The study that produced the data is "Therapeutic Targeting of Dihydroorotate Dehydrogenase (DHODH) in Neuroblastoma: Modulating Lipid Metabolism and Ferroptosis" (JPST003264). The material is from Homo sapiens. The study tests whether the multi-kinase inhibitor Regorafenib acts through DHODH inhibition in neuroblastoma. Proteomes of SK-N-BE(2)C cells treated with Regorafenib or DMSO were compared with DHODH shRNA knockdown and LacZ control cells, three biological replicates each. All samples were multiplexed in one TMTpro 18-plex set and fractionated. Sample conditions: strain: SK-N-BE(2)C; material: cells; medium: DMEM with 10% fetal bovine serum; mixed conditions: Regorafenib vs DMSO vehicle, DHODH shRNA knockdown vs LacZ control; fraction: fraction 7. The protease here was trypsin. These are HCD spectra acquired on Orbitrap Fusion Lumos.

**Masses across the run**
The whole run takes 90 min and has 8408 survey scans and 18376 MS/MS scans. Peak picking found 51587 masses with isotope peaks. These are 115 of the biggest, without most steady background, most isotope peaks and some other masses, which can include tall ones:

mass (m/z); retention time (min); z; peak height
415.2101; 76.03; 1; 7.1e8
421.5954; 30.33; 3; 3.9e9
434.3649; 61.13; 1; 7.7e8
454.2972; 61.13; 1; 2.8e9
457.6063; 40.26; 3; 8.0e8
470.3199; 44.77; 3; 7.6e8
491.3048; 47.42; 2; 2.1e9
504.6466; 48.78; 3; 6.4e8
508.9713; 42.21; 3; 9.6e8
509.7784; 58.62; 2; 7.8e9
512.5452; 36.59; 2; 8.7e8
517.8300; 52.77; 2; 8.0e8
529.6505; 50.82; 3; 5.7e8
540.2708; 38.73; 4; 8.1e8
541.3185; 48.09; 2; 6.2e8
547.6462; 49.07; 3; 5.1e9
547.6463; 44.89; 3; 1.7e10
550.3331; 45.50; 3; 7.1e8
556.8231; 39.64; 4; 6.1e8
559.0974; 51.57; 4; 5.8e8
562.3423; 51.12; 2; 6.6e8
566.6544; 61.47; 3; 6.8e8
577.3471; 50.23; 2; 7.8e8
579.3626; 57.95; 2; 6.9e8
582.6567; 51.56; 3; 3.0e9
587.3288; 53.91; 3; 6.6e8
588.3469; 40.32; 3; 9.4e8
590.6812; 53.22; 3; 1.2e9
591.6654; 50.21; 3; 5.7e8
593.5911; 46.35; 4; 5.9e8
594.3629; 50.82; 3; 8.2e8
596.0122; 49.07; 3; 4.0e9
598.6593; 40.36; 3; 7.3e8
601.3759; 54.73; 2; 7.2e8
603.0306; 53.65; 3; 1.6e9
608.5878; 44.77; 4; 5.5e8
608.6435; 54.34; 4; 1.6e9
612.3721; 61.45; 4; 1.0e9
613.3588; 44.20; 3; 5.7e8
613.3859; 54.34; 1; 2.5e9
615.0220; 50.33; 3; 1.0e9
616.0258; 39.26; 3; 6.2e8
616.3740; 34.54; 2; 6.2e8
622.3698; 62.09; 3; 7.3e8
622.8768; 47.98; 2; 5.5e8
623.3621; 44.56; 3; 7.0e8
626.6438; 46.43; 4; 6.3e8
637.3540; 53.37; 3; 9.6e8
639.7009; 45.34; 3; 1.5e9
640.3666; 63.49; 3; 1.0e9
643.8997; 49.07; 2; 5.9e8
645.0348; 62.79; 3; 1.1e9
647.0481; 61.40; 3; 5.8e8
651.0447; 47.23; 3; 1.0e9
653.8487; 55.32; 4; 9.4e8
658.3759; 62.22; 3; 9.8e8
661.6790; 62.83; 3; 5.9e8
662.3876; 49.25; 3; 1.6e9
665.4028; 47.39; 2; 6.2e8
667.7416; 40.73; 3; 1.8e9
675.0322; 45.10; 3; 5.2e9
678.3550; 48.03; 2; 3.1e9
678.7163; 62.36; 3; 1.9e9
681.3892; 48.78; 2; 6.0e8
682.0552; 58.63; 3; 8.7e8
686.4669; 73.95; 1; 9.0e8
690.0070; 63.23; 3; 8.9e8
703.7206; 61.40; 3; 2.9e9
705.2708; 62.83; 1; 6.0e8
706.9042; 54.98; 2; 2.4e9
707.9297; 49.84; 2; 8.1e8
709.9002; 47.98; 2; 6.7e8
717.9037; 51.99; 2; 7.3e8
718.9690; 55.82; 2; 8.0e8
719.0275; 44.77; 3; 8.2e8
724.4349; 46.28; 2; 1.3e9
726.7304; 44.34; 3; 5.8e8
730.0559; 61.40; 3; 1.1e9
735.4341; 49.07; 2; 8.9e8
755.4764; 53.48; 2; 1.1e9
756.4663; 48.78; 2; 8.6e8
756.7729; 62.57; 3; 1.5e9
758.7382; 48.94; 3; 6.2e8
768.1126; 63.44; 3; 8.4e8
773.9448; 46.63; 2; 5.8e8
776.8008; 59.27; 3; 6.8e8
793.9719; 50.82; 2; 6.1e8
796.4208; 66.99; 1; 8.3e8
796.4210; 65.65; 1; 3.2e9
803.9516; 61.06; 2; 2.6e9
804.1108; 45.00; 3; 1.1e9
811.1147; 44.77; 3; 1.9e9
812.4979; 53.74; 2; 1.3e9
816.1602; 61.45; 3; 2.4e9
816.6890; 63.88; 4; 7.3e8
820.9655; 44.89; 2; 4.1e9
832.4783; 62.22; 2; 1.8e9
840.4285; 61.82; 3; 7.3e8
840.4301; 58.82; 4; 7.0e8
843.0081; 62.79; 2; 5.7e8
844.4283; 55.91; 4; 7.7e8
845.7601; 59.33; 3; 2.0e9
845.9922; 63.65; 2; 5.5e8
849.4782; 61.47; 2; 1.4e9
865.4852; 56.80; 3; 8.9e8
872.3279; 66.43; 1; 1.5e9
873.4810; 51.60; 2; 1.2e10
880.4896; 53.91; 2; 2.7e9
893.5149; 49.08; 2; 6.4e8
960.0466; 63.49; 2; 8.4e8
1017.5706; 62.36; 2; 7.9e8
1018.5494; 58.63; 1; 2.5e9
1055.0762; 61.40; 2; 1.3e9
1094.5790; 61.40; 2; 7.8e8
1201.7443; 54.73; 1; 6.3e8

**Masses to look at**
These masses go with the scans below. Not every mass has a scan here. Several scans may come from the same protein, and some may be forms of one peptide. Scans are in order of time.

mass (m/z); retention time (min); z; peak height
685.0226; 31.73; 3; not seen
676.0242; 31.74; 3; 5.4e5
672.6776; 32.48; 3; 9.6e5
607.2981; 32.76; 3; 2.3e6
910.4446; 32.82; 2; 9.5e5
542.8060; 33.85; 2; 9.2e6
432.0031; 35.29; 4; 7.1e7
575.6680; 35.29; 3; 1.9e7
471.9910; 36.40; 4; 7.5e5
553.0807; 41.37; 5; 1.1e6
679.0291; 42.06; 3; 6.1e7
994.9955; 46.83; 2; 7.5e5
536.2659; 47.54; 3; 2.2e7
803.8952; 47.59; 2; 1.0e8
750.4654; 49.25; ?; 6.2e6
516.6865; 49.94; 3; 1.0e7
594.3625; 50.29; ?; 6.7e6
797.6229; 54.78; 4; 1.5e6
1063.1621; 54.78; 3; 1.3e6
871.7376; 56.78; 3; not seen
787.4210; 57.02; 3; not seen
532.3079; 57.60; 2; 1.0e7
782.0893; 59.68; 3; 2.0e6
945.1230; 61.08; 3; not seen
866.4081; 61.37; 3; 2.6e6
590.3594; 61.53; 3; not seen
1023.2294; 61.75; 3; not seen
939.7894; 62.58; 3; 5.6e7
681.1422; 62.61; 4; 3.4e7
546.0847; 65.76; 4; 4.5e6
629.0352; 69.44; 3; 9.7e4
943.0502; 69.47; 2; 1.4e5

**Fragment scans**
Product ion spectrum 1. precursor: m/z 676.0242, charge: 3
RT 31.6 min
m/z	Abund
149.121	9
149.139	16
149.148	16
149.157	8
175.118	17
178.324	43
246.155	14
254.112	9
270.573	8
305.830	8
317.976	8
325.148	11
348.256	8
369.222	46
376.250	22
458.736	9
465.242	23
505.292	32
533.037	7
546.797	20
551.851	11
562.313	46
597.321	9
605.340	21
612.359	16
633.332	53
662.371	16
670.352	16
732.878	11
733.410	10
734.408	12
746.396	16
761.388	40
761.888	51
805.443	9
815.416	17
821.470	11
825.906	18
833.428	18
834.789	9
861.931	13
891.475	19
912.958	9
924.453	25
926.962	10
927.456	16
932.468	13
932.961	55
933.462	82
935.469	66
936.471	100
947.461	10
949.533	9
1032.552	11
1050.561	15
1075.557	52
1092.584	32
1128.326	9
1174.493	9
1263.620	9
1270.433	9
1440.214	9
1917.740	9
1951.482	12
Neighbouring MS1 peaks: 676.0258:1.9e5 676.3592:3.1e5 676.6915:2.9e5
Fragment matches: 175.118 -> y(1) +R, 369.222 -> y(3) +PP, 821.470 -> y(8), 1092.584 -> y(11) +PSS, 546.797 -> y(11)^2+, 597.321 -> y(12)^2+ +T, 732.878 -> y(15)^2+ +PSS, 761.388 -> y(16)^2+ +G, 825.906 -> y(17)^2+ +E, 376.250 -> b(1) +(tmtpro)-A, 505.292 -> b(2) +E, 562.313 -> b(3) +G, 746.396 -> b(5) +PS, 833.428 -> b(6) +S, 662.371 -> y(6)-NH3, 733.410 -> y(7)-NH3, 891.475 -> y(9)-NH3, 1075.557 -> y(11)-NH3, 815.416 -> b(6)-H2O, 348.256 -> a(1), 670.352 -> p-NH3^3+, 761.888 -> y(16)^2+ M+1
Call: (tmtpro)-AEGPSSTPSSAAGPRPPR
Conf.: near certain, 99%
Protein: Zinc finger protein 580 (ZNF580, Q9UK33)

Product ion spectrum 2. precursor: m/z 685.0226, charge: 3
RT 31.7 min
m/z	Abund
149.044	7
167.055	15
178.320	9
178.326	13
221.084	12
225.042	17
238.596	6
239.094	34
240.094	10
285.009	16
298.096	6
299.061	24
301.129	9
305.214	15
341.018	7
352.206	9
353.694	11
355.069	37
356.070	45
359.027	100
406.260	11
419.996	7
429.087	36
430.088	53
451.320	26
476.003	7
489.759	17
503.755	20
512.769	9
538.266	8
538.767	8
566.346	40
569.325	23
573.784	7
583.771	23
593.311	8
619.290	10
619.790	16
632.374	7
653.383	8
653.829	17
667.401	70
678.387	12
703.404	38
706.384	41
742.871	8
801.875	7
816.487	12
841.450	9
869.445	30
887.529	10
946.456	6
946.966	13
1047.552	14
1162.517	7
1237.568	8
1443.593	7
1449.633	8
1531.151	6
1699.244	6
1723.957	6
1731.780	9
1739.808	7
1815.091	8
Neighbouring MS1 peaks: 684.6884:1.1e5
Fragment matches: 451.320 -> y(1) +K(tmtpro), 566.346 -> y(2) +D, 703.404 -> y(3) +H, 352.206 -> y(3)^2+, 816.487 -> y(4) +L, 887.529 -> y(5) +A, 1047.552 -> y(6) +C(cam), 742.871 -> y(9)^2+ +HYH, 406.260 -> b(1) +(tmtpro)-T, 569.325 -> b(2) +Y, 706.384 -> b(3) +H, 353.694 -> b(3)^2+, 869.445 -> b(4) +Y, 503.755 -> b(5)^2+ +H, 583.771 -> b(6)^2+ +C(cam), 1237.568 -> b(7) +A, 619.290 -> b(7)^2+, 801.875 -> b(10)^2+ +LHD, 678.387 -> a(3), 841.450 -> a(4), 305.214 -> tag ion
Call: (tmtpro)-TYHYHC(cam)ALHDK(tmtpro)
Conf.: near certain, 99%
Protein: PHD finger protein 6 (PHF6, Q8IWS0)

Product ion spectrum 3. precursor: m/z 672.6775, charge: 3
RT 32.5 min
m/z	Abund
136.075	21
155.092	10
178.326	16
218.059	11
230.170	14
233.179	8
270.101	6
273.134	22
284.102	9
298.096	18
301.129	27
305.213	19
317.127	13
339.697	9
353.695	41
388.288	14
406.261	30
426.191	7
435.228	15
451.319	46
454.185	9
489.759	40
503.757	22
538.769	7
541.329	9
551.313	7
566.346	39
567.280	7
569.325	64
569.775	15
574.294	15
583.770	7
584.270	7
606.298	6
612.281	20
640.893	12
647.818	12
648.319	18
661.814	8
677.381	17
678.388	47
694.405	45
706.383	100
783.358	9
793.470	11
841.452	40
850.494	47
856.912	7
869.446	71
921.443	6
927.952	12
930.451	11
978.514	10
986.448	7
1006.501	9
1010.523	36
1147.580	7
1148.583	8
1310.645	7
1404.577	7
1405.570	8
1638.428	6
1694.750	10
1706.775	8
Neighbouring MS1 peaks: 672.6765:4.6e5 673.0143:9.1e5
Fragment matches: 451.319 -> y(1) +K(tmtpro), 566.346 -> y(2) +D, 694.405 -> y(3) +Q, 793.470 -> y(4) +V, 850.494 -> y(5) +G, 1010.523 -> y(6) +C(cam), 1147.580 -> y(7) +H, 574.294 -> y(7)^2+, 1310.645 -> y(8) +Y, 406.261 -> b(1) +(tmtpro)-T, 569.325 -> b(2) +Y, 706.383 -> b(3) +H, 353.695 -> b(3)^2+, 869.446 -> b(4) +Y, 435.228 -> b(4)^2+, 1006.501 -> b(5) +H, 503.757 -> b(5)^2+, 583.770 -> b(6)^2+ +C(cam), 612.281 -> b(7)^2+ +G, 661.814 -> b(8)^2+ +V, 783.358 -> b(10)^2+ +QD, 677.381 -> y(3)-NH3, 551.313 -> b(2)-H2O, 541.329 -> a(2), 678.388 -> a(3), 841.452 -> a(4), 978.514 -> a(5), 218.059 -> int(C(cam)G), 270.101 -> int(HC(cam)-CO), 273.134 -> int(YH-CO), 298.096 -> int(HC(cam)), 301.129 -> int(YH), 317.127 -> int(C(cam)GV), 454.185 -> int(HC(cam)GV), 136.075 -> immonium Y, 305.213 -> tag ion, 584.270 -> b(6)^2+ M+1, 1148.583 -> y(7) M+1
Call: (tmtpro)-TYHYHC(cam)GVQDK(tmtpro)
Conf.: near certain, 99%
Protein: PHD finger protein 6 (PHF6, Q8IWS0)

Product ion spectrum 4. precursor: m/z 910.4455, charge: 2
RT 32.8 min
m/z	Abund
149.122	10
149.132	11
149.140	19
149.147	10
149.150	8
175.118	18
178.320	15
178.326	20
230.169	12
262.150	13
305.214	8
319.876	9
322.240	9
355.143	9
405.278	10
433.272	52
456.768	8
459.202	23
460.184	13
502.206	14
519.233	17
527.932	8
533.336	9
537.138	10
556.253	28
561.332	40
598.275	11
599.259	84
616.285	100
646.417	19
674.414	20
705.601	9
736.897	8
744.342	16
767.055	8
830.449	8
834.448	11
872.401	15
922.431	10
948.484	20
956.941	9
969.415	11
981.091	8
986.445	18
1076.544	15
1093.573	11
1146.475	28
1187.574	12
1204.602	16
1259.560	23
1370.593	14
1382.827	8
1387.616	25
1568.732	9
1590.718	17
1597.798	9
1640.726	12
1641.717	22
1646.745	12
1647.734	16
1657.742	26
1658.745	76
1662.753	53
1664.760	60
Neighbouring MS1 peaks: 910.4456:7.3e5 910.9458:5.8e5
Fragment matches: 175.118 -> y(1) +R, 262.150 -> y(2) +S, 519.233 -> y(4) +PC(cam), 616.285 -> y(5) +P, 744.342 -> y(6) +Q, 872.401 -> y(7) +Q, 986.445 -> y(8) +N, 1146.475 -> y(9) +C(cam), 1259.560 -> y(10) +I, 1387.616 -> y(11) +Q, 433.272 -> b(1) +(tmtpro)-Q, 561.332 -> b(2) +Q, 674.414 -> b(3) +I, 834.448 -> b(4) +C(cam), 948.484 -> b(5) +N, 1076.544 -> b(6) +Q, 1204.602 -> b(7) +Q, 502.206 -> y(4)-NH3, 598.275 -> y(5)-H2O, 599.259 -> y(5)-NH3, 969.415 -> y(8)-NH3, 1370.593 -> y(11)-NH3, 1187.574 -> b(7)-NH3, 405.278 -> a(1), 533.336 -> a(2), 646.417 -> a(3), 355.143 -> int(PPC(cam)), 305.214 -> tag ion
Call: (tmtpro)-QQIC(cam)NQQPPC(cam)SR
Conf.: near certain, 99%
Protein: Zinc finger CCCH-type antiviral protein 1 (ZC3HAV1, Q7Z2W4)

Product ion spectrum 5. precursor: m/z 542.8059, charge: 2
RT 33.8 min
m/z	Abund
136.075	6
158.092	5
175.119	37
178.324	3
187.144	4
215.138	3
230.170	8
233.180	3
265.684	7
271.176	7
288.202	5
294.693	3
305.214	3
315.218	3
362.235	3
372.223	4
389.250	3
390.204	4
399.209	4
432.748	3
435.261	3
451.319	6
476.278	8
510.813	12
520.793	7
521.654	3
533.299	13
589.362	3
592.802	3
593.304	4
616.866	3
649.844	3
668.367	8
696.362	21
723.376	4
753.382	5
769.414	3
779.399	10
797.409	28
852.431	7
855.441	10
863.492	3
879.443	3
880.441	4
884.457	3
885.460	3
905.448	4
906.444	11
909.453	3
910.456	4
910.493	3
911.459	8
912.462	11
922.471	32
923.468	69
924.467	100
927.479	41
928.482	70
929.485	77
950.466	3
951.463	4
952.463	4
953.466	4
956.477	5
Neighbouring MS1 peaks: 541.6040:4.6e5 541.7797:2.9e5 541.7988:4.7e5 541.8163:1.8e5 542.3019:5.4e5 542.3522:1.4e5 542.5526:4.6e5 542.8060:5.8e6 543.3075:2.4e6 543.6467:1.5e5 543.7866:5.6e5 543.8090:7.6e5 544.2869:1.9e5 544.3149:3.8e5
Fragment matches: 175.119 -> y(1) +R, 288.202 -> y(2) +I, 389.250 -> y(3) +T, 723.376 -> y(7), 362.235 -> b(1) +(tmtpro)-G, 476.278 -> b(3) +GG, 533.299 -> b(4) +G, 696.362 -> b(5) +Y, 797.409 -> b(6) +T, 910.493 -> b(7) +I, 158.092 -> y(1)-NH3, 271.176 -> y(2)-NH3, 372.223 -> y(3)-NH3, 779.399 -> b(6)-H2O, 668.367 -> a(5), 769.414 -> a(6), 136.075 -> immonium Y, 305.214 -> tag ion
Call: (tmtpro)-GGGGYTIR
Conf.: near certain, 99%
Protein: Histone deacetylase 2 (HDAC2, Q92769) (or a close relative)

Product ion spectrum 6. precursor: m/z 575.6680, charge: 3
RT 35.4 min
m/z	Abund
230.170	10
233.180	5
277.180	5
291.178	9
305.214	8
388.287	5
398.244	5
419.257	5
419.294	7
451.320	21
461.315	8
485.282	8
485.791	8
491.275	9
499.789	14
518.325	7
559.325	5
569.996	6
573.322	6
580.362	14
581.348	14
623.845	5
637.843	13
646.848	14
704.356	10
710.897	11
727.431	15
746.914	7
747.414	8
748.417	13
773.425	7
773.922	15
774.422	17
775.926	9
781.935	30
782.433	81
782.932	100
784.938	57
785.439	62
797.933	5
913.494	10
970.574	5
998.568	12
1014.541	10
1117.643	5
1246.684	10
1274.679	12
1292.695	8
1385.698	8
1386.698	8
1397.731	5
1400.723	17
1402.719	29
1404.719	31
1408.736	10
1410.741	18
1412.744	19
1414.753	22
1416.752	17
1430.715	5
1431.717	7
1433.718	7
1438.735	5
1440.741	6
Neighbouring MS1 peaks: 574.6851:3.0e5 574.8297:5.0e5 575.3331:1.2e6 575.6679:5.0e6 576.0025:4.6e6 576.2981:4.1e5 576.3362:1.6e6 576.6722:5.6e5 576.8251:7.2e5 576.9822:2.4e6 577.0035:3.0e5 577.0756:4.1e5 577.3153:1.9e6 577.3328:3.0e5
Fragment matches: 451.320 -> y(1) +K(tmtpro), 580.362 -> y(2) +E, 727.431 -> y(3) +F, 913.494 -> y(5) +GE, 1014.541 -> y(6) +T, 461.315 -> b(1) +(tmtpro)-R, 998.568 -> b(6), 499.789 -> b(6)^2+, 573.322 -> b(7)^2+ +F, 1274.679 -> b(8) +E, 637.843 -> b(8)^2+, 1246.684 -> y(8)-H2O, 623.845 -> y(8)-H2O^2+, 581.348 -> b(2)-NH3, 291.178 -> b(2)-NH3^2+, 398.244 -> b(4)-NH3^2+, 491.275 -> b(6)-NH3^2+, 970.574 -> a(6), 569.996 -> p-NH3^3+, 305.214 -> tag ion
Call: (tmtpro)-RHLTGEFEK(tmtpro)
Conf.: near certain, 99%
Protein: GTP-binding nuclear protein Ran (RAN, P62826)

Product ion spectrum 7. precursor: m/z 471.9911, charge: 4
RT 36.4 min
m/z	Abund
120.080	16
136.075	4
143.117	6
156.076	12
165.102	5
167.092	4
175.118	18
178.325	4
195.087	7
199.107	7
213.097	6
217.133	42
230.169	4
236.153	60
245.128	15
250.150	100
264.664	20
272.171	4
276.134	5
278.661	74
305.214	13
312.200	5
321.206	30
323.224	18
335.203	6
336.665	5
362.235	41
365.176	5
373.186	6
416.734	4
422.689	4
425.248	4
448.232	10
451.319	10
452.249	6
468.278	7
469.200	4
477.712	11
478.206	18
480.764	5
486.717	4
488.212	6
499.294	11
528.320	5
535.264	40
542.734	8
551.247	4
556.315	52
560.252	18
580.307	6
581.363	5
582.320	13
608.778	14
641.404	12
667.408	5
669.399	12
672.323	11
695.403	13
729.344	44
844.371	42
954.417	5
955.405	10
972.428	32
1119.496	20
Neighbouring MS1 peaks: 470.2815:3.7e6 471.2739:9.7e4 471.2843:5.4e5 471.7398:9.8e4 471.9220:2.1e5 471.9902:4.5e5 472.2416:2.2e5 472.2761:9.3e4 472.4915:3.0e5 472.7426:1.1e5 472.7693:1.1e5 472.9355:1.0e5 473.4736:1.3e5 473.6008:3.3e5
Fragment matches: 175.118 -> y(1) +R, 448.232 -> y(3) +C(cam)L, 535.264 -> y(4) +S, 672.323 -> y(5) +H, 336.665 -> y(5)^2+, 729.344 -> y(6) +G, 365.176 -> y(6)^2+, 844.371 -> y(7) +D, 422.689 -> y(7)^2+, 972.428 -> y(8) +Q, 486.717 -> y(8)^2+, 1119.496 -> y(9) +F, 560.252 -> y(9)^2+, 608.778 -> y(10)^2+ +P, 362.235 -> b(1) +(tmtpro)-G, 499.294 -> b(2) +H, 250.150 -> b(2)^2+, 556.315 -> b(3) +G, 278.661 -> b(3)^2+, 669.399 -> b(4) +I, 335.203 -> b(4)^2+, 954.417 -> y(8)-H2O, 955.405 -> y(8)-NH3, 477.712 -> y(8)-H2O^2+, 478.206 -> y(8)-NH3^2+, 551.247 -> y(9)-H2O^2+, 528.320 -> a(3), 641.404 -> a(4), 167.092 -> int(HG-CO), 195.087 -> int(HG), 217.133 -> int(PF-CO), 245.128 -> int(PF), 276.134 -> int(FQ), 373.186 -> int(PFQ), 488.212 -> int(PFQD), 120.080 -> immonium F, 305.214 -> tag ion
Call: (tmtpro)-GHGIPFQDGHSC(cam)LR
Conf.: near certain, 99%
Protein: Twinkle mtDNA helicase (TWNK, Q96RR1)

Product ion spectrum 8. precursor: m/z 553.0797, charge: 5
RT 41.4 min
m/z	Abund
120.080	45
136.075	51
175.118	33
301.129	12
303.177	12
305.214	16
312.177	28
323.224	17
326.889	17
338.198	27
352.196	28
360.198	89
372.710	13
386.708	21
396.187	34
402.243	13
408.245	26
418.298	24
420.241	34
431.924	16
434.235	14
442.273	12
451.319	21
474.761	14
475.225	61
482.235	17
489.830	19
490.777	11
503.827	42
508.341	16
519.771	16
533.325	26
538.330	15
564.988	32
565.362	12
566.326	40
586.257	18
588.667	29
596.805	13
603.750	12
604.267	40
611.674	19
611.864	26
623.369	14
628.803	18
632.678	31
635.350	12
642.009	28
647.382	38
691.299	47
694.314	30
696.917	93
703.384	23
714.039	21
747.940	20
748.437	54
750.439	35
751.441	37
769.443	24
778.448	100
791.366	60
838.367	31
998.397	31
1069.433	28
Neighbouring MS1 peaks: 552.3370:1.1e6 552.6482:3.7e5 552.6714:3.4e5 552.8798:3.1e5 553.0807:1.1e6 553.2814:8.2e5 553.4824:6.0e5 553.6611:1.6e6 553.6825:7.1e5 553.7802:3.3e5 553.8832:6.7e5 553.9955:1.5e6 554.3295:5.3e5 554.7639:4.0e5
Fragment matches: 175.118 -> y(1) +R, 303.177 -> y(2) +Q, 360.198 -> y(3) +G, 475.225 -> y(4) +D, 604.267 -> y(5) +E, 691.299 -> y(6) +S, 838.367 -> y(7) +F, 998.397 -> y(8) +C(cam), 1069.433 -> y(9) +A, 603.750 -> y(10)^2+ +H, 418.298 -> b(1) +(tmtpro)-L, 503.827 -> b(6)^2+, 611.864 -> b(8)^2+ +TD, 408.245 -> b(8)^3+, 647.382 -> b(9)^2+ +A, 431.924 -> b(9)^3+, 696.917 -> b(10)^2+ +V, 778.448 -> b(11)^2+ +Y, 564.988 -> b(12)^3+ +H, 588.667 -> b(13)^3+ +A, 642.009 -> b(14)^3+ +C(cam), 586.257 -> y(5)-H2O, 769.443 -> b(11)-H2O^2+, 301.129 -> int(YH), 120.080 -> immonium F, 136.075 -> immonium Y, 305.214 -> tag ion
Call: (tmtpro)-LVVRPHTDAVYHAC(cam)FSEDGQR
Conf.: near certain, 99%
Protein: Apoptotic protease-activating factor 1 (APAF1, O14727)

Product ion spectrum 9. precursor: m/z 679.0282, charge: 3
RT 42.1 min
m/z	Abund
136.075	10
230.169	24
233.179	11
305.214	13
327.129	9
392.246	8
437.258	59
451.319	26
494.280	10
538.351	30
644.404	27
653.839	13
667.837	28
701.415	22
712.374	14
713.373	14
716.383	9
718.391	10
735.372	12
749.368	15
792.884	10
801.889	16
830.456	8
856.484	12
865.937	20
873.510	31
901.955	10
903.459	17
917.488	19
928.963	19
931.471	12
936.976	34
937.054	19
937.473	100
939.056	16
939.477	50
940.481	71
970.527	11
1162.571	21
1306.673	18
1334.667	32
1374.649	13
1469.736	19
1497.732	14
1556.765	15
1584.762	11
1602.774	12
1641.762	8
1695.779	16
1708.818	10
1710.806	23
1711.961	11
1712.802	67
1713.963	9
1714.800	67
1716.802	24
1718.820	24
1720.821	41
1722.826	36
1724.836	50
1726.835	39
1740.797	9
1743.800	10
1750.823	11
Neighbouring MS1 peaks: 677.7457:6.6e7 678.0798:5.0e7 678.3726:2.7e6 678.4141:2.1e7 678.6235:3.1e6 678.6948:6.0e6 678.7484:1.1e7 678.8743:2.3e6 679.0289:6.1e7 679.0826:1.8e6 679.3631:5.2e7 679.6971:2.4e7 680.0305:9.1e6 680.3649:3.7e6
Fragment matches: 451.319 -> y(1) +K(tmtpro), 538.351 -> y(2) +S, 701.415 -> y(3) +Y, 830.456 -> y(4) +E, 917.488 -> y(5) +S, 1162.571 -> y(7) +NM, 1374.649 -> y(9) +PD, 392.246 -> b(1) +(tmtpro)-S, 873.510 -> b(5), 437.258 -> b(5)^2+, 494.280 -> b(6)^2+ +N, 1334.667 -> b(9) +MSE, 667.837 -> b(9)^2+, 1497.732 -> b(10) +Y, 749.368 -> b(10)^2+, 1584.762 -> b(11) +S, 792.884 -> b(11)^2+, 644.404 -> b(3)-NH3, 856.484 -> b(5)-NH3, 970.527 -> b(6)-NH3, 1306.673 -> a(9), 1469.736 -> a(10), 1556.765 -> a(11), 327.129 -> int(PDN), 136.075 -> immonium Y, 305.214 -> tag ion
Call: (tmtpro)-SIRPDNMSEYSK(tmtpro)
Conf.: near certain, 99%
Protein: Histone deacetylase 2 (HDAC2, Q92769) (or a close relative)

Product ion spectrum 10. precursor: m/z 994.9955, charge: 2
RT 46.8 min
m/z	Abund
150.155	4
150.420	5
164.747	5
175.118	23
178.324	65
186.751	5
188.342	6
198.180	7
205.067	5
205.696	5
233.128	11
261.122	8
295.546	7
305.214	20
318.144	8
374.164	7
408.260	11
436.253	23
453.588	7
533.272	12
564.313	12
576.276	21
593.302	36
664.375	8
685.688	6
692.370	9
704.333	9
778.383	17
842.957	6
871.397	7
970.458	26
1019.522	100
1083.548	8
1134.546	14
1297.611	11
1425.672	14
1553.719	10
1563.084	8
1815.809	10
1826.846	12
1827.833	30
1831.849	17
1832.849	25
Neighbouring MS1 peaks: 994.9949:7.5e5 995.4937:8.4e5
Fragment matches: 175.118 -> y(1) +R, 593.302 -> y(5), 778.383 -> y(7) +GQ, 1019.522 -> y(9) +LQ, 1134.546 -> y(10) +D, 1297.611 -> y(11) +Y, 1425.672 -> y(12) +Q, 1553.719 -> y(13) +Q, 436.253 -> b(1) +(tmtpro)-M, 564.313 -> b(2) +Q, 692.370 -> b(3) +Q, 970.458 -> b(5) +YD, 1083.548 -> b(6) +L, 576.276 -> y(5)-NH3, 704.333 -> y(6)-NH3, 408.260 -> a(1), 664.375 -> a(3), 233.128 -> int(PY-CO), 261.122 -> int(PY), 318.144 -> int(PYG), 305.214 -> tag ion
Call: (tmtpro)-MQQYDLQGQPYGTR
Conf.: near certain, 99%
Protein: BOS complex subunit NCLN (NCLN, Q969V3)

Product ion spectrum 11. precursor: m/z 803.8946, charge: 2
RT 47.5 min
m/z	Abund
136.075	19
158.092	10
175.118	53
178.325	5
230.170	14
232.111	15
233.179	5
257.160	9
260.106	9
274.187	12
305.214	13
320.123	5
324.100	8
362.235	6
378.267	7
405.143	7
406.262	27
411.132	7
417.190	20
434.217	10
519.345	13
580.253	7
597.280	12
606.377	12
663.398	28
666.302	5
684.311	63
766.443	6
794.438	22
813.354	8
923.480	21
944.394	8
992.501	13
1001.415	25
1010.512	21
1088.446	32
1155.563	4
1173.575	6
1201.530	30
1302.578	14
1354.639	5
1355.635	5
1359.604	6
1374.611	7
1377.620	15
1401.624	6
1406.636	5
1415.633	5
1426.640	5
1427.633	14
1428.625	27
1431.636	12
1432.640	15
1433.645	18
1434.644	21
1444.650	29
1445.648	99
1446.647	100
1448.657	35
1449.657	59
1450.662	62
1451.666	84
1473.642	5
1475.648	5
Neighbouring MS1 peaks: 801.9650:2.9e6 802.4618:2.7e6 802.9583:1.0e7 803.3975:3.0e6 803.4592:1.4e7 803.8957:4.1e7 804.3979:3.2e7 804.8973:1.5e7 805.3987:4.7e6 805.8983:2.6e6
Fragment matches: 175.118 -> y(1) +R, 274.187 -> y(2) +V, 434.217 -> y(3) +C(cam), 597.280 -> y(4) +Y, 684.311 -> y(5) +S, 813.354 -> y(6) +E, 944.394 -> y(7) +M, 1001.415 -> y(8) +G, 1088.446 -> y(9) +S, 1201.530 -> y(10) +L, 406.262 -> b(1) +(tmtpro)-T, 519.345 -> b(2) +L, 606.377 -> b(3) +S, 663.398 -> b(4) +G, 794.438 -> b(5) +M, 923.480 -> b(6) +E, 1010.512 -> b(7) +S, 1173.575 -> b(8) +Y, 158.092 -> y(1)-NH3, 257.160 -> y(2)-NH3, 417.190 -> y(3)-NH3, 580.253 -> y(4)-NH3, 666.302 -> y(5)-H2O, 992.501 -> b(7)-H2O, 1155.563 -> b(8)-H2O, 378.267 -> a(1), 766.443 -> a(5), 405.143 -> int(SGME), 411.132 -> int(SYC(cam)), 136.075 -> immonium Y, 305.214 -> tag ion
Call: (tmtpro)-TLSGMESYC(cam)VR
Conf.: near certain, 99%
Protein: T-complex protein 1 subunit delta (CCT4, P50991)

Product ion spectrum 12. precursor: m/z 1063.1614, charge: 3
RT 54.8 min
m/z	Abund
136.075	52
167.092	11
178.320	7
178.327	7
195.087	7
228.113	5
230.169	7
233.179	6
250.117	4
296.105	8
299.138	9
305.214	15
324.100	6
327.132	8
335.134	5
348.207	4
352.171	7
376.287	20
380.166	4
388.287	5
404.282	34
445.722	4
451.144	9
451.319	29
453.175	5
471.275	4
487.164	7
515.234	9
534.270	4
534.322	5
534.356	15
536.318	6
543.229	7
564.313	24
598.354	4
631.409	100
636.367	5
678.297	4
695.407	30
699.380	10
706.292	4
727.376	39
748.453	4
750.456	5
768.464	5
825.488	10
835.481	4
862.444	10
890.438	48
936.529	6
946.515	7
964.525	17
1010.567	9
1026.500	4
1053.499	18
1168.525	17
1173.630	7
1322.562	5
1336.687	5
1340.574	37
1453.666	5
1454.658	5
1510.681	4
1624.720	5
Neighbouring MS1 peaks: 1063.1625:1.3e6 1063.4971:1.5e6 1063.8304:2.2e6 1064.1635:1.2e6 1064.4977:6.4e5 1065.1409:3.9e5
Fragment matches: 451.319 -> y(1) +K(tmtpro), 598.354 -> y(2) +M(ox), 695.407 -> y(3) +P, 348.207 -> y(3)^2+, 404.282 -> b(1) +(tmtpro)-V, 564.313 -> b(2) +C(cam), 727.376 -> b(3) +Y, 890.438 -> b(4) +Y, 1053.499 -> b(5) +Y, 1168.525 -> b(6) +D, 1340.574 -> b(8) +GD, 1453.666 -> b(9) +I, 1510.681 -> b(10) +G, 1624.720 -> b(11) +N, 534.356 -> y(2)-CH4SO, 631.409 -> y(3)-CH4SO, 768.464 -> y(4)-CH4SO, 825.488 -> y(5)-CH4SO, 1010.567 -> y(7)-CH4SO, 1173.630 -> y(8)-CH4SO, 1336.687 -> y(9)-CH4SO, 1322.562 -> b(8)-H2O, 376.287 -> a(1), 536.318 -> a(2), 699.380 -> a(3), 862.444 -> a(4), 167.092 -> int(GH-CO), 195.087 -> int(GH), 296.105 -> int(C(cam)Y-CO), 299.138 -> int(YY-CO), 324.100 -> int(C(cam)Y), 327.132 -> int(YY), 335.134 -> int(GNY), 380.166 -> int(GQGH), 451.144 -> int(YDGD), 487.164 -> int(C(cam)YY), 136.075 -> immonium Y, 305.214 -> tag ion, 1454.658 -> b(9) M+1
Call: (tmtpro)-VC(cam)YYYDGDIGNYYYGQGHPM(ox)K(tmtpro)
Conf.: near certain, 98%
Protein: Histone deacetylase 2 (HDAC2, Q92769)

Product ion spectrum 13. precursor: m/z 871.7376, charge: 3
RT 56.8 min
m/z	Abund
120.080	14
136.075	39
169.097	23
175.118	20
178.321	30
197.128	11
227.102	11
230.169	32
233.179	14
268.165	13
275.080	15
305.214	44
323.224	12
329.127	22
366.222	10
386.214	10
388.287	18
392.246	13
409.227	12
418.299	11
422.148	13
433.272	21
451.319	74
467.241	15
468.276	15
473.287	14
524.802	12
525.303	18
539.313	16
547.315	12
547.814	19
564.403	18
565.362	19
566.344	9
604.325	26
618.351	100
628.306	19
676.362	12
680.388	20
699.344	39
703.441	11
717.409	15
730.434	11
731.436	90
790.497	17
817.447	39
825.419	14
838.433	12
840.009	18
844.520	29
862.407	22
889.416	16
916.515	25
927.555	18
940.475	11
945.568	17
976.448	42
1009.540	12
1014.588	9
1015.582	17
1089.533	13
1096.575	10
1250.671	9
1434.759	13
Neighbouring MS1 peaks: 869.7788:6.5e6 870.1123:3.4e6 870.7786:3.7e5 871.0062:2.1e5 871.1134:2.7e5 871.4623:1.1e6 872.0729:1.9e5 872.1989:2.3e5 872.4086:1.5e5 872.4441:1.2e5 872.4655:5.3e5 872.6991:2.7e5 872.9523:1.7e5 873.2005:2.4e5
Fragment matches: 175.118 -> y(1) +R, 468.276 -> b(1) +(tmtpro)-Y, 628.306 -> b(2) +C(cam), 699.344 -> b(3) +A, 862.407 -> b(4) +Y, 976.448 -> b(5) +N, 1089.533 -> b(6) +I, 386.214 -> y(3)-CH4SO, 889.416 -> y(7)-CH4SO, 136.075 -> immonium Y, 305.214 -> tag ion
Call: (tmtpro)-YC(cam)AYNIGDQSAINELM(ox)QM(ox)R
Conf.: very likely, 90%
Protein: Signal recognition particle subunit SRP68 (SRP68, Q9UHB9)

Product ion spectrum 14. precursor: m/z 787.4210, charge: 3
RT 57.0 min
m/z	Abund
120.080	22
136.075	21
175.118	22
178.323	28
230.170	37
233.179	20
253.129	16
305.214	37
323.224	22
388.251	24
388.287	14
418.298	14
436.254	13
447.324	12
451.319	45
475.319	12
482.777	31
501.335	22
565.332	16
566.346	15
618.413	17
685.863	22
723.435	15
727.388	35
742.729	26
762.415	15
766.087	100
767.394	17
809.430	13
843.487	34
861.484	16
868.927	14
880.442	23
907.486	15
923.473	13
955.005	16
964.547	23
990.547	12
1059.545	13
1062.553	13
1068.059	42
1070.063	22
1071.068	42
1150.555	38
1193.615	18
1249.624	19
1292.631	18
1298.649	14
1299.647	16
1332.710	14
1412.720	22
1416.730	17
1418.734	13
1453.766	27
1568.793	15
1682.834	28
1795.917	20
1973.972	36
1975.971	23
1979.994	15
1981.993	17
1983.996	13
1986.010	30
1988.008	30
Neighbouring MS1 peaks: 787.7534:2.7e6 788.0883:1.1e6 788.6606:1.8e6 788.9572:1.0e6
Fragment matches: 451.319 -> y(1) +K(tmtpro), 566.346 -> y(2) +D, 964.547 -> y(5) +QNR, 482.777 -> y(5)^2+, 1193.615 -> y(7) +ND, 1453.766 -> y(9) +FL, 727.388 -> y(9)^2+, 1568.793 -> y(10) +D, 1682.834 -> y(11) +N, 1795.917 -> y(12) +L, 955.005 -> y(13)^2+ +L, 565.332 -> b(2) +(tmtpro)-M(ox)L, 907.486 -> b(5) +LND, 1062.553 -> y(6)-NH3, 501.335 -> b(2)-CH4SO, 843.487 -> b(5)-CH4SO, 1332.710 -> b(9)-CH4SO, 766.087 -> p-CH4SO^3+, 120.080 -> immonium F, 305.214 -> tag ion
Call: (tmtpro)-M(ox)LLNDFLNDQNRDK(tmtpro)
Conf.: near certain, 99%
Protein: Hydroxymethylglutaryl-CoA synthase, cytoplasmic (HMGCS1, Q01581)

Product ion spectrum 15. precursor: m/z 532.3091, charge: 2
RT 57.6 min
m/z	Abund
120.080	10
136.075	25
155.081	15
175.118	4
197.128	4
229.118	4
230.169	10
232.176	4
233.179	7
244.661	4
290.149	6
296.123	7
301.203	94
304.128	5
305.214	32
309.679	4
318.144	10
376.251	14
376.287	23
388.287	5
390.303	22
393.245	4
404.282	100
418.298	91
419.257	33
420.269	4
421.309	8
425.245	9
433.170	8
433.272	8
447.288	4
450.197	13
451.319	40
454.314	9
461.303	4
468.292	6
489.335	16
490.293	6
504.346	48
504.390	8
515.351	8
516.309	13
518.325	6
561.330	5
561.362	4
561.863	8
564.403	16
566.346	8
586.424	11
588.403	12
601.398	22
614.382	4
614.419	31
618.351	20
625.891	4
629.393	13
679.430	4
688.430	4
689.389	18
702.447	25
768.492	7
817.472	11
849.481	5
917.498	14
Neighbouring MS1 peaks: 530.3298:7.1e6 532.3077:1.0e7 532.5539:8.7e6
Fragment matches: 296.123 -> y(2) +YN, 450.197 -> y(4) +PG, 418.298 -> b(1) +(tmtpro)-L, 515.351 -> b(2) +P, 614.419 -> b(3) +V, 768.492 -> b(5) +PG, 433.170 -> y(4)-NH3, 390.303 -> a(1), 586.424 -> a(3), 318.144 -> int(PGY), 136.075 -> immonium Y, 305.214 -> tag ion
Call: (tmtpro)-LPVPGYN
Conf.: very likely, 85%
Lower-ranked matches: other (long shot, 15%)
Protein: Cytochrome c oxidase assembly protein COX11, mitochondrial (COX11, Q9Y6N1)

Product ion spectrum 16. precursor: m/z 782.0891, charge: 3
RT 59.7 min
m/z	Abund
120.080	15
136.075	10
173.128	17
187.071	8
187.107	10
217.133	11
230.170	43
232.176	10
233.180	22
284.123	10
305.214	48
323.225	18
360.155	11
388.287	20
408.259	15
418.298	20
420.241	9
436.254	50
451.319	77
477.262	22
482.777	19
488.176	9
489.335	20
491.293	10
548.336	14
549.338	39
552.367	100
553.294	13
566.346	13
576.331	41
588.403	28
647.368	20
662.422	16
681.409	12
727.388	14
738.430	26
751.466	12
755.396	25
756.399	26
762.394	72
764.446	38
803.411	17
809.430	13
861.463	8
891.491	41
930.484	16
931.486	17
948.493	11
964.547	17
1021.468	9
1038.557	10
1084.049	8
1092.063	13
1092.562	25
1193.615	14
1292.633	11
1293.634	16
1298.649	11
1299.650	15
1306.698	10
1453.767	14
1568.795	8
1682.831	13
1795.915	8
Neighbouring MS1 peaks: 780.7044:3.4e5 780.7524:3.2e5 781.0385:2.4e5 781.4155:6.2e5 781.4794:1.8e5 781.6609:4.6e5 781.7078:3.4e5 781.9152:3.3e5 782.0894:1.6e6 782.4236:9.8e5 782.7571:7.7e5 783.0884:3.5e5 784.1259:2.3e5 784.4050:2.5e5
Relative to scan 14, the neutral mass is about 16.00 Da lighter. The peaks in common include that scan's y(5), y(5)^2+, y(7), y(9), y(9)^2+, y(10), y(11) and y(12). Moved by the same mass: that scan's b(2) to 549.338, b(5) to 891.491.
Fragment matches: 451.319 -> y(1) +K(tmtpro), 566.346 -> y(2) +D, 964.547 -> y(5) +QNR, 482.777 -> y(5)^2+, 1193.615 -> y(7) +ND, 1306.698 -> y(8) +L, 1453.767 -> y(9) +F, 727.388 -> y(9)^2+, 1568.795 -> y(10) +D, 1682.831 -> y(11) +N, 1795.915 -> y(12) +L, 436.254 -> b(1) +(tmtpro)-M, 549.338 -> b(2) +L, 662.422 -> b(3) +L, 891.491 -> b(5) +ND, 1038.557 -> b(6) +F, 548.336 -> y(2)-H2O, 408.259 -> a(1), 120.080 -> immonium F, 305.214 -> tag ion
Call: (tmtpro)-MLLNDFLNDQNRDK(tmtpro)
Conf.: near certain, 99%
Protein: Hydroxymethylglutaryl-CoA synthase, cytoplasmic (HMGCS1, Q01581)

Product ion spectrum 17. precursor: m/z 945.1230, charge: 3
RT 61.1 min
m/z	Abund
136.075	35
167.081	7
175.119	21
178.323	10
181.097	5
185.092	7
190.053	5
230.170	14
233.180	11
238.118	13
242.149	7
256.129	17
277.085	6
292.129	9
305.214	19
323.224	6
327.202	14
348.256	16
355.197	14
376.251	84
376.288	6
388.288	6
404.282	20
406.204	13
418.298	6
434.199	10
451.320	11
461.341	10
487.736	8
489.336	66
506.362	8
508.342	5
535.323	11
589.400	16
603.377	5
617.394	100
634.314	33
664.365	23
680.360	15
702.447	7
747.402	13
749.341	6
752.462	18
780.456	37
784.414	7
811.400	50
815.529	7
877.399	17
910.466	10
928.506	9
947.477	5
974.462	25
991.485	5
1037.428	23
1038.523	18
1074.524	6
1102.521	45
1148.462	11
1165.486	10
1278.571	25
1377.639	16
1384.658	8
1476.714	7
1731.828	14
Fragment matches: 175.119 -> y(1) +R, 434.199 -> y(4) +SGD, 634.314 -> y(6) +SL, 749.341 -> y(7) +D, 877.399 -> y(9) +GA, 1037.428 -> y(10) +C(cam), 1165.486 -> y(11) +Q, 1278.571 -> y(12) +L, 1377.639 -> y(13) +V, 1476.714 -> y(14) +V, 1731.828 -> y(17) +PSA, 404.282 -> b(1) +(tmtpro)-V, 535.323 -> b(2) +M, 664.365 -> b(3) +E, 811.400 -> b(4) +M(ox), 974.462 -> b(5) +Y, 1102.521 -> b(6) +Q, 1148.462 -> y(11)-NH3, 747.402 -> b(4)-CH4SO, 910.466 -> b(5)-CH4SO, 1038.523 -> b(6)-CH4SO, 376.288 -> a(1), 1074.524 -> a(6), 238.118 -> int(PSA-H2O), 256.129 -> int(PSA), 355.197 -> int(PSAV), 136.075 -> immonium Y, 305.214 -> tag ion
Call: (tmtpro)-VMEM(ox)YQPSAVVLQC(cam)GADSLSGDR
Conf.: very likely, 95%
Protein: Histone deacetylase 2 (HDAC2, Q92769)

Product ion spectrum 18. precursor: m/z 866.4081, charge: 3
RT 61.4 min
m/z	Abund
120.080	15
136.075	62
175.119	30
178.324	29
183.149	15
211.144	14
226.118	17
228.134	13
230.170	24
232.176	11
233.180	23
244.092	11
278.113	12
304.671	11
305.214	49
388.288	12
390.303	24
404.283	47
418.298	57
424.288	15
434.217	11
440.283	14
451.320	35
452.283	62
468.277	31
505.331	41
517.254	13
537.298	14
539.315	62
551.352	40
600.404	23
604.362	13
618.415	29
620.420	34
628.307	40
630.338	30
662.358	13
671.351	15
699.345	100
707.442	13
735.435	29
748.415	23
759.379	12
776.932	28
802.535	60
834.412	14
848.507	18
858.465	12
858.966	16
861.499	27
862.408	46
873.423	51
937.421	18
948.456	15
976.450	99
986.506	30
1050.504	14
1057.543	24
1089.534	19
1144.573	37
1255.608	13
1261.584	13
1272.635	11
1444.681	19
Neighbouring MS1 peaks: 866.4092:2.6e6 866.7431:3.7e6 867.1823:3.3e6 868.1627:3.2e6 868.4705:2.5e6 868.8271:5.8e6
Compared with scan 13, the neutral mass is about 15.99 Da lighter. The peaks in common include scan 13's b(1), b(2), b(3), b(4), b(5), b(6) and y(1).
Fragment matches: 175.119 -> y(1) +R, 434.217 -> y(3) +QM, 937.421 -> y(7), 1050.504 -> y(8) +I, 468.277 -> b(1) +(tmtpro)-Y, 628.307 -> b(2) +C(cam), 699.345 -> b(3) +A, 862.408 -> b(4) +Y, 976.450 -> b(5) +N, 1089.534 -> b(6) +I, 1261.584 -> b(8) +GD, 517.254 -> y(4)-CH4SO, 630.338 -> y(5)-CH4SO, 759.379 -> y(6)-CH4SO, 873.423 -> y(7)-CH4SO, 986.506 -> y(8)-CH4SO, 1057.543 -> y(9)-CH4SO, 1144.573 -> y(10)-CH4SO, 1272.635 -> y(11)-CH4SO, 1444.681 -> y(13)-CH4SO, 440.283 -> a(1), 671.351 -> a(3), 834.412 -> a(4), 948.456 -> a(5), 136.075 -> immonium Y, 305.214 -> tag ion
Call: (tmtpro)-YC(cam)AYNIGDQSAINELM(ox)QMR
Conf.: very likely, 95%
Protein: Signal recognition particle subunit SRP68 (SRP68, Q9UHB9)

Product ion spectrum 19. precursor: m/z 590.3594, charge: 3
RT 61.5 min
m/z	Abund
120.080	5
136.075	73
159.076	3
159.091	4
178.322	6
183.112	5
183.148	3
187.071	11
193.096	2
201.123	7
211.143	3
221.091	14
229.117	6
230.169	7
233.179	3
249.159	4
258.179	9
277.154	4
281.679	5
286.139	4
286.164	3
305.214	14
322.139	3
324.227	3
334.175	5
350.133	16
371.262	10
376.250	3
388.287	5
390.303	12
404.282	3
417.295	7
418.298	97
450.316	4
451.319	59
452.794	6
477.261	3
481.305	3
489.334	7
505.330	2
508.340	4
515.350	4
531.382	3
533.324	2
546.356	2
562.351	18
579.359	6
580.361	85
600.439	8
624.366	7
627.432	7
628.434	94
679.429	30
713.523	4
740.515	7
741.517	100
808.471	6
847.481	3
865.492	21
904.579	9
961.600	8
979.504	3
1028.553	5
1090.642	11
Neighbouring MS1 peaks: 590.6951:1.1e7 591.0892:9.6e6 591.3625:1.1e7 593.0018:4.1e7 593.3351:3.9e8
Fragment matches: 451.319 -> y(1) +K(tmtpro), 580.361 -> y(2) +E, 679.429 -> y(3) +V, 808.471 -> y(4) +E, 865.492 -> y(5) +G, 1028.553 -> y(6) +Y, 418.298 -> b(1) +(tmtpro)-I, 515.350 -> b(2) +P, 628.434 -> b(3) +I, 741.517 -> b(4) +L, 904.579 -> b(5) +Y, 961.600 -> b(6) +G, 1090.642 -> b(7) +E, 562.351 -> y(2)-H2O, 281.679 -> y(2)-H2O^2+, 847.481 -> y(5)-H2O, 390.303 -> a(1), 600.439 -> a(3), 713.523 -> a(4), 159.076 -> int(GE-CO), 183.148 -> int(PI-CO), 187.071 -> int(GE), 193.096 -> int(YG-CO), 201.123 -> int(EV-CO), 211.143 -> int(PI), 221.091 -> int(YG), 229.117 -> int(EV), 249.159 -> int(LY-CO), 277.154 -> int(LY), 286.139 -> int(GEV), 324.227 -> int(PIL), 334.175 -> int(LYG), 350.133 -> int(YGE), 136.075 -> immonium Y, 305.214 -> tag ion
Call: (tmtpro)-IPILYGEVEK(tmtpro)
Conf.: near certain, 99%
Protein: Methionine adenosyltransferase 2 subunit beta (MAT2B, Q9NZL9)

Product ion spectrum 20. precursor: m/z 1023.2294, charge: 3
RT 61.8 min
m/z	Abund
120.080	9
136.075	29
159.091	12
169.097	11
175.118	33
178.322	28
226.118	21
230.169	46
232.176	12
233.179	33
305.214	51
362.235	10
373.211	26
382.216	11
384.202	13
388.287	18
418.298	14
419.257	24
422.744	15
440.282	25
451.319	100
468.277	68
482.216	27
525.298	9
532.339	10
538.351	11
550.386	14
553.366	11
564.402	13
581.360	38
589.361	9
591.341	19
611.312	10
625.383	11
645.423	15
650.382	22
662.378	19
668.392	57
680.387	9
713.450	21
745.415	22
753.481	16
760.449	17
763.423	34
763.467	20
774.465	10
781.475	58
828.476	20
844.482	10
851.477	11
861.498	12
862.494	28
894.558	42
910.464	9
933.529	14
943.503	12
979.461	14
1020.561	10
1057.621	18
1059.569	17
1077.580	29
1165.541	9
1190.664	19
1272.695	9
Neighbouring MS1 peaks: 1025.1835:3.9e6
Fragment matches: 451.319 -> y(1) +K(tmtpro), 550.386 -> y(2) +V, 713.450 -> y(3) +Y, 828.476 -> y(4) +D, 943.503 -> y(5) +D, 468.277 -> b(1) +(tmtpro)-Y, 581.360 -> b(2) +I, 668.392 -> b(3) +S, 781.475 -> b(4) +L, 894.558 -> b(5) +I, 1057.621 -> b(6) +Y, 650.382 -> b(3)-H2O, 763.467 -> b(4)-H2O, 440.282 -> a(1), 553.366 -> a(2), 753.481 -> a(4), 136.075 -> immonium Y, 305.214 -> tag ion
Call: (tmtpro)-YISLIYTNYEAGK(tmtpro)DDYVK(tmtpro)
Conf.: near certain, 99%
Protein: Glutathione S-transferase P (GSTP1, P09211)

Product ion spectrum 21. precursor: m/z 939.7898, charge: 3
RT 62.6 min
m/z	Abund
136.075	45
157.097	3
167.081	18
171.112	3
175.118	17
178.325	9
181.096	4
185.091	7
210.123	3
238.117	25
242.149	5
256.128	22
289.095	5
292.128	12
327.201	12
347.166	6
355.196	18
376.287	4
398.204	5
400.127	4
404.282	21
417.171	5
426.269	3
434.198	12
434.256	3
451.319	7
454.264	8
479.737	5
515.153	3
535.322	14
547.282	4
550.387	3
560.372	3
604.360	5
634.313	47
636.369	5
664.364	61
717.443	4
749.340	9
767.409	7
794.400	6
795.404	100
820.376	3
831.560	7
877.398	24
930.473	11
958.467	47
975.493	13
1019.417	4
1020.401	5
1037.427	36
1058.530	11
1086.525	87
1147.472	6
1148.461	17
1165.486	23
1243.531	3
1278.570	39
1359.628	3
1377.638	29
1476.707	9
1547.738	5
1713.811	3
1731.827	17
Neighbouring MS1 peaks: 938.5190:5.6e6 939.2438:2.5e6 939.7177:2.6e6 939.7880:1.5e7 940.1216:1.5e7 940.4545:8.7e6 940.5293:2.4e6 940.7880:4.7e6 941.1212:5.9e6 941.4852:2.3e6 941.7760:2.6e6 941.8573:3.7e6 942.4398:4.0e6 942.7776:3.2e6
Relative to scan 17, this peptide measures about 16.00 Da lighter. The peaks in common include that scan's y(7), y(9), y(10), y(11), y(12), y(13), y(14) and y(17). Moved by the same mass: that scan's b(4) to 795.404, b(5) to 958.467, b(6) to 1086.525.
Fragment matches: 175.118 -> y(1) +R, 347.166 -> y(3) +GD, 434.198 -> y(4) +S, 547.282 -> y(5) +L, 634.313 -> y(6) +S, 749.340 -> y(7) +D, 820.376 -> y(8) +A, 877.398 -> y(9) +G, 1037.427 -> y(10) +C(cam), 1165.486 -> y(11) +Q, 1278.570 -> y(12) +L, 1377.638 -> y(13) +V, 1476.707 -> y(14) +V, 1547.738 -> y(15) +A, 1731.827 -> y(17) +PS, 404.282 -> b(1) +(tmtpro)-V, 535.322 -> b(2) +M, 664.364 -> b(3) +E, 795.404 -> b(4) +M, 958.467 -> b(5) +Y, 1086.525 -> b(6) +Q, 417.171 -> y(4)-NH3, 1019.417 -> y(10)-H2O, 1020.401 -> y(10)-NH3, 1147.472 -> y(11)-H2O, 1148.461 -> y(11)-NH3, 1359.628 -> y(13)-H2O, 1713.811 -> y(17)-H2O, 376.287 -> a(1), 636.369 -> a(3), 767.409 -> a(4), 930.473 -> a(5), 1058.530 -> a(6), 157.097 -> int(PS-CO), 167.081 -> int(PS-H2O), 171.112 -> int(AV), 185.091 -> int(PS), 238.117 -> int(PSA-H2O), 242.149 -> int(LQ), 256.128 -> int(PSA), 289.095 -> int(QC(cam)), 292.128 -> int(YQ), 355.196 -> int(PSAV), 454.264 -> int(PSAVV), 136.075 -> immonium Y
Call: (tmtpro)-VMEMYQPSAVVLQC(cam)GADSLSGDR
Conf.: near certain, 99%
Protein: Histone deacetylase 2 (HDAC2, Q92769)

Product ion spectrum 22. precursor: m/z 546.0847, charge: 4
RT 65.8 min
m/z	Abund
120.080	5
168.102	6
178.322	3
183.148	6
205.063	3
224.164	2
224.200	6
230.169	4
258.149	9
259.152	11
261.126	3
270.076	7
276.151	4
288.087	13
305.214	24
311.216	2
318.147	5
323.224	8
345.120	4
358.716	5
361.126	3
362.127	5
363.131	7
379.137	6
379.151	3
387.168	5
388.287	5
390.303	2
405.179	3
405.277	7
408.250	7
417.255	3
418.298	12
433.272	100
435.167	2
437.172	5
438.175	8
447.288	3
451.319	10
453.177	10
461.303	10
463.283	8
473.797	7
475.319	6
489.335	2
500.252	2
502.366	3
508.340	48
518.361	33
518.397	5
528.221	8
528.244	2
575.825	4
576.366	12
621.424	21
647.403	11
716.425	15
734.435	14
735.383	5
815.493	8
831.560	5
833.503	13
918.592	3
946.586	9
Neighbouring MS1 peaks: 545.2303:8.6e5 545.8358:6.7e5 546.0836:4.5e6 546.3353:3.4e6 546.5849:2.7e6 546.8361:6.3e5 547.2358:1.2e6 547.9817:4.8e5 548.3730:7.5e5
Fragment matches: 451.319 -> y(1) +K(tmtpro), 508.340 -> y(2) +G, 621.424 -> y(3) +L, 311.216 -> y(3)^2+, 831.560 -> y(5) +PI, 918.592 -> y(6) +S, 463.283 -> b(2) +(tmtpro)-SA, 576.366 -> b(3) +L, 647.403 -> b(4) +A, 734.435 -> b(5) +S, 833.503 -> b(6) +V, 946.586 -> b(7) +I, 716.425 -> b(5)-H2O, 815.493 -> b(6)-H2O, 318.147 -> int(IM(ox)G), 405.179 -> int(M(ox)GLS), 305.214 -> tag ion
Call: (tmtpro)-SALASVIM(ox)GLSPILGK(tmtpro)
Conf.: near certain, 99%
Protein: Serine/threonine-protein phosphatase 2A 65 kDa regulatory subunit A alpha isoform (PPP2R1A, P30153)

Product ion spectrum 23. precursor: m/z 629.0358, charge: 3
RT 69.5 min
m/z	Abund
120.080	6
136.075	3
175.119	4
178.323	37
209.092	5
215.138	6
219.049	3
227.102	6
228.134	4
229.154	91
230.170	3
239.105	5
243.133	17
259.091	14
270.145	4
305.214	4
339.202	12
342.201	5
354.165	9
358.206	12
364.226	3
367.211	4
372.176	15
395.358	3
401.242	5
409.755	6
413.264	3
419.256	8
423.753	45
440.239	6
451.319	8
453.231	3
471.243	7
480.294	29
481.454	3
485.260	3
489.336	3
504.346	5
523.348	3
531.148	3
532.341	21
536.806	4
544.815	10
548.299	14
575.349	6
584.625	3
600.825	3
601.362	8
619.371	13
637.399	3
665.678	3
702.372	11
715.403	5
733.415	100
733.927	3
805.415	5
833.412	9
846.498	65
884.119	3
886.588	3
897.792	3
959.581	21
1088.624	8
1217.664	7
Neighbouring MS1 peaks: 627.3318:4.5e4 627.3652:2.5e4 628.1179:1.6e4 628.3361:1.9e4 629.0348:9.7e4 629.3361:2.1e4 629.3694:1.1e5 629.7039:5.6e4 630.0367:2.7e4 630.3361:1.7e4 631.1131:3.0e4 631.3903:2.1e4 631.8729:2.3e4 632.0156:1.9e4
Fragment matches: 229.154 -> y(2) +PL, 419.256 -> b(2) +(tmtpro)-GG, 532.341 -> b(3) +I, 619.371 -> b(4) +S, 733.415 -> b(5) +N, 846.498 -> b(6) +I, 959.581 -> b(7) +L, 1088.624 -> b(8) +E, 1217.664 -> b(9) +E, 339.202 -> y(3)-H2O, 401.242 -> b(2)-H2O, 601.362 -> b(4)-H2O, 715.403 -> b(5)-H2O, 504.346 -> a(3), 215.138 -> int(LE-CO), 228.134 -> int(NI), 243.133 -> int(LE), 259.091 -> int(EE), 342.201 -> int(ELV), 354.165 -> int(LEE-H2O), 372.176 -> int(LEE), 471.243 -> int(EELV), 485.260 -> int(ILEE), 305.214 -> tag ion
Call: (tmtpro)-GGISNILEELVVQPL
Conf.: near certain, 99%
Protein: T-complex protein 1 subunit delta (CCT4, P50991)

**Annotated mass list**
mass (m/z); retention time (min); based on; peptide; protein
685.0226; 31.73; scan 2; (tmtpro)-TYHYHC(cam)ALHDK(tmtpro); PHF6
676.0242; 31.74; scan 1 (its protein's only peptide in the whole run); (tmtpro)-AEGPSSTPSSAAGPRPPR; ZNF580 (rests on one peptide)
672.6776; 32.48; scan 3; (tmtpro)-TYHYHC(cam)GVQDK(tmtpro); PHF6
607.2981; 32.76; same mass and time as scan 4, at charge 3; (tmtpro)-QQIC(cam)NQQPPC(cam)SR; ZC3HAV1
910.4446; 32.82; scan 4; (tmtpro)-QQIC(cam)NQQPPC(cam)SR; ZC3HAV1
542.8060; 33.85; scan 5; (tmtpro)-GGGGYTIR; HDAC2 (or a close relative)
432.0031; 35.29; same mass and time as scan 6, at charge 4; (tmtpro)-RHLTGEFEK(tmtpro); RAN
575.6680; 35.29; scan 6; (tmtpro)-RHLTGEFEK(tmtpro); RAN
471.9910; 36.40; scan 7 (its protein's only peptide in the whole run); (tmtpro)-GHGIPFQDGHSC(cam)LR; TWNK (rests on one peptide)
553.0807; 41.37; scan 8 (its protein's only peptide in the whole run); (tmtpro)-LVVRPHTDAVYHAC(cam)FSEDGQR; APAF1 (rests on one peptide)
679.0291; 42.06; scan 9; (tmtpro)-SIRPDNMSEYSK(tmtpro); HDAC2 (or a close relative)
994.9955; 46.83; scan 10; (tmtpro)-MQQYDLQGQPYGTR; NCLN
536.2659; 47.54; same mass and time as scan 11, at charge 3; (tmtpro)-TLSGMESYC(cam)VR; CCT4
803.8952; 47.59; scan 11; (tmtpro)-TLSGMESYC(cam)VR; CCT4
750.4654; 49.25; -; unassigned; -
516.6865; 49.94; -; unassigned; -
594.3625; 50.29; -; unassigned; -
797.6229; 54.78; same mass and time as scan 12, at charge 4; (tmtpro)-VC(cam)YYYDGDIGNYYYGQGHPM(ox)K(tmtpro); HDAC2
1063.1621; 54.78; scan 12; (tmtpro)-VC(cam)YYYDGDIGNYYYGQGHPM(ox)K(tmtpro); HDAC2
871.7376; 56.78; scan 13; (tmtpro)-YC(cam)AYNIGDQSAINELM(ox)QM(ox)R; SRP68
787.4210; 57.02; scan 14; (tmtpro)-M(ox)LLNDFLNDQNRDK(tmtpro); HMGCS1
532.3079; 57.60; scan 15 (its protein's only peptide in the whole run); (tmtpro)-LPVPGYN; COX11 (rests on one peptide)
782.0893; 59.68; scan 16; (tmtpro)-MLLNDFLNDQNRDK(tmtpro); HMGCS1
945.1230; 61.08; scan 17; (tmtpro)-VMEM(ox)YQPSAVVLQC(cam)GADSLSGDR; HDAC2
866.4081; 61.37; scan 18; (tmtpro)-YC(cam)AYNIGDQSAINELM(ox)QMR; SRP68
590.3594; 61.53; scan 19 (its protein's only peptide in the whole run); (tmtpro)-IPILYGEVEK(tmtpro); MAT2B (rests on one peptide)
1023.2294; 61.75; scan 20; (tmtpro)-YISLIYTNYEAGK(tmtpro)DDYVK(tmtpro); GSTP1
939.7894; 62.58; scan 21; (tmtpro)-VMEMYQPSAVVLQC(cam)GADSLSGDR; HDAC2
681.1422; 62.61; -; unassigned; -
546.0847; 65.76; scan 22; (tmtpro)-SALASVIM(ox)GLSPILGK(tmtpro); PPP2R1A
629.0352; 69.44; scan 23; (tmtpro)-GGISNILEELVVQPL; CCT4
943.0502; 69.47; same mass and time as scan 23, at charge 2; (tmtpro)-GGISNILEELVVQPL; CCT4

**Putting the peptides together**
- Scans 2 and 3: 2 peptides of PHD finger protein 6 (PHF6, Q8IWS0). These scans cover residues 102-112 and 300-310 of its 365 residues.
- Scans 5, 9, 12, 17 and 21: 4 peptides of Histone deacetylase 2 (HDAC2, Q92769). These scans cover residues 12-32, 79-90, 249-271 and 300-307 of its 488 residues. 2 of the peptides could also come from a close relative.
- Scans 11 and 23: 2 peptides of T-complex protein 1 subunit delta (CCT4, P50991). These scans cover residues 442-452 and 498-512 of its 539 residues.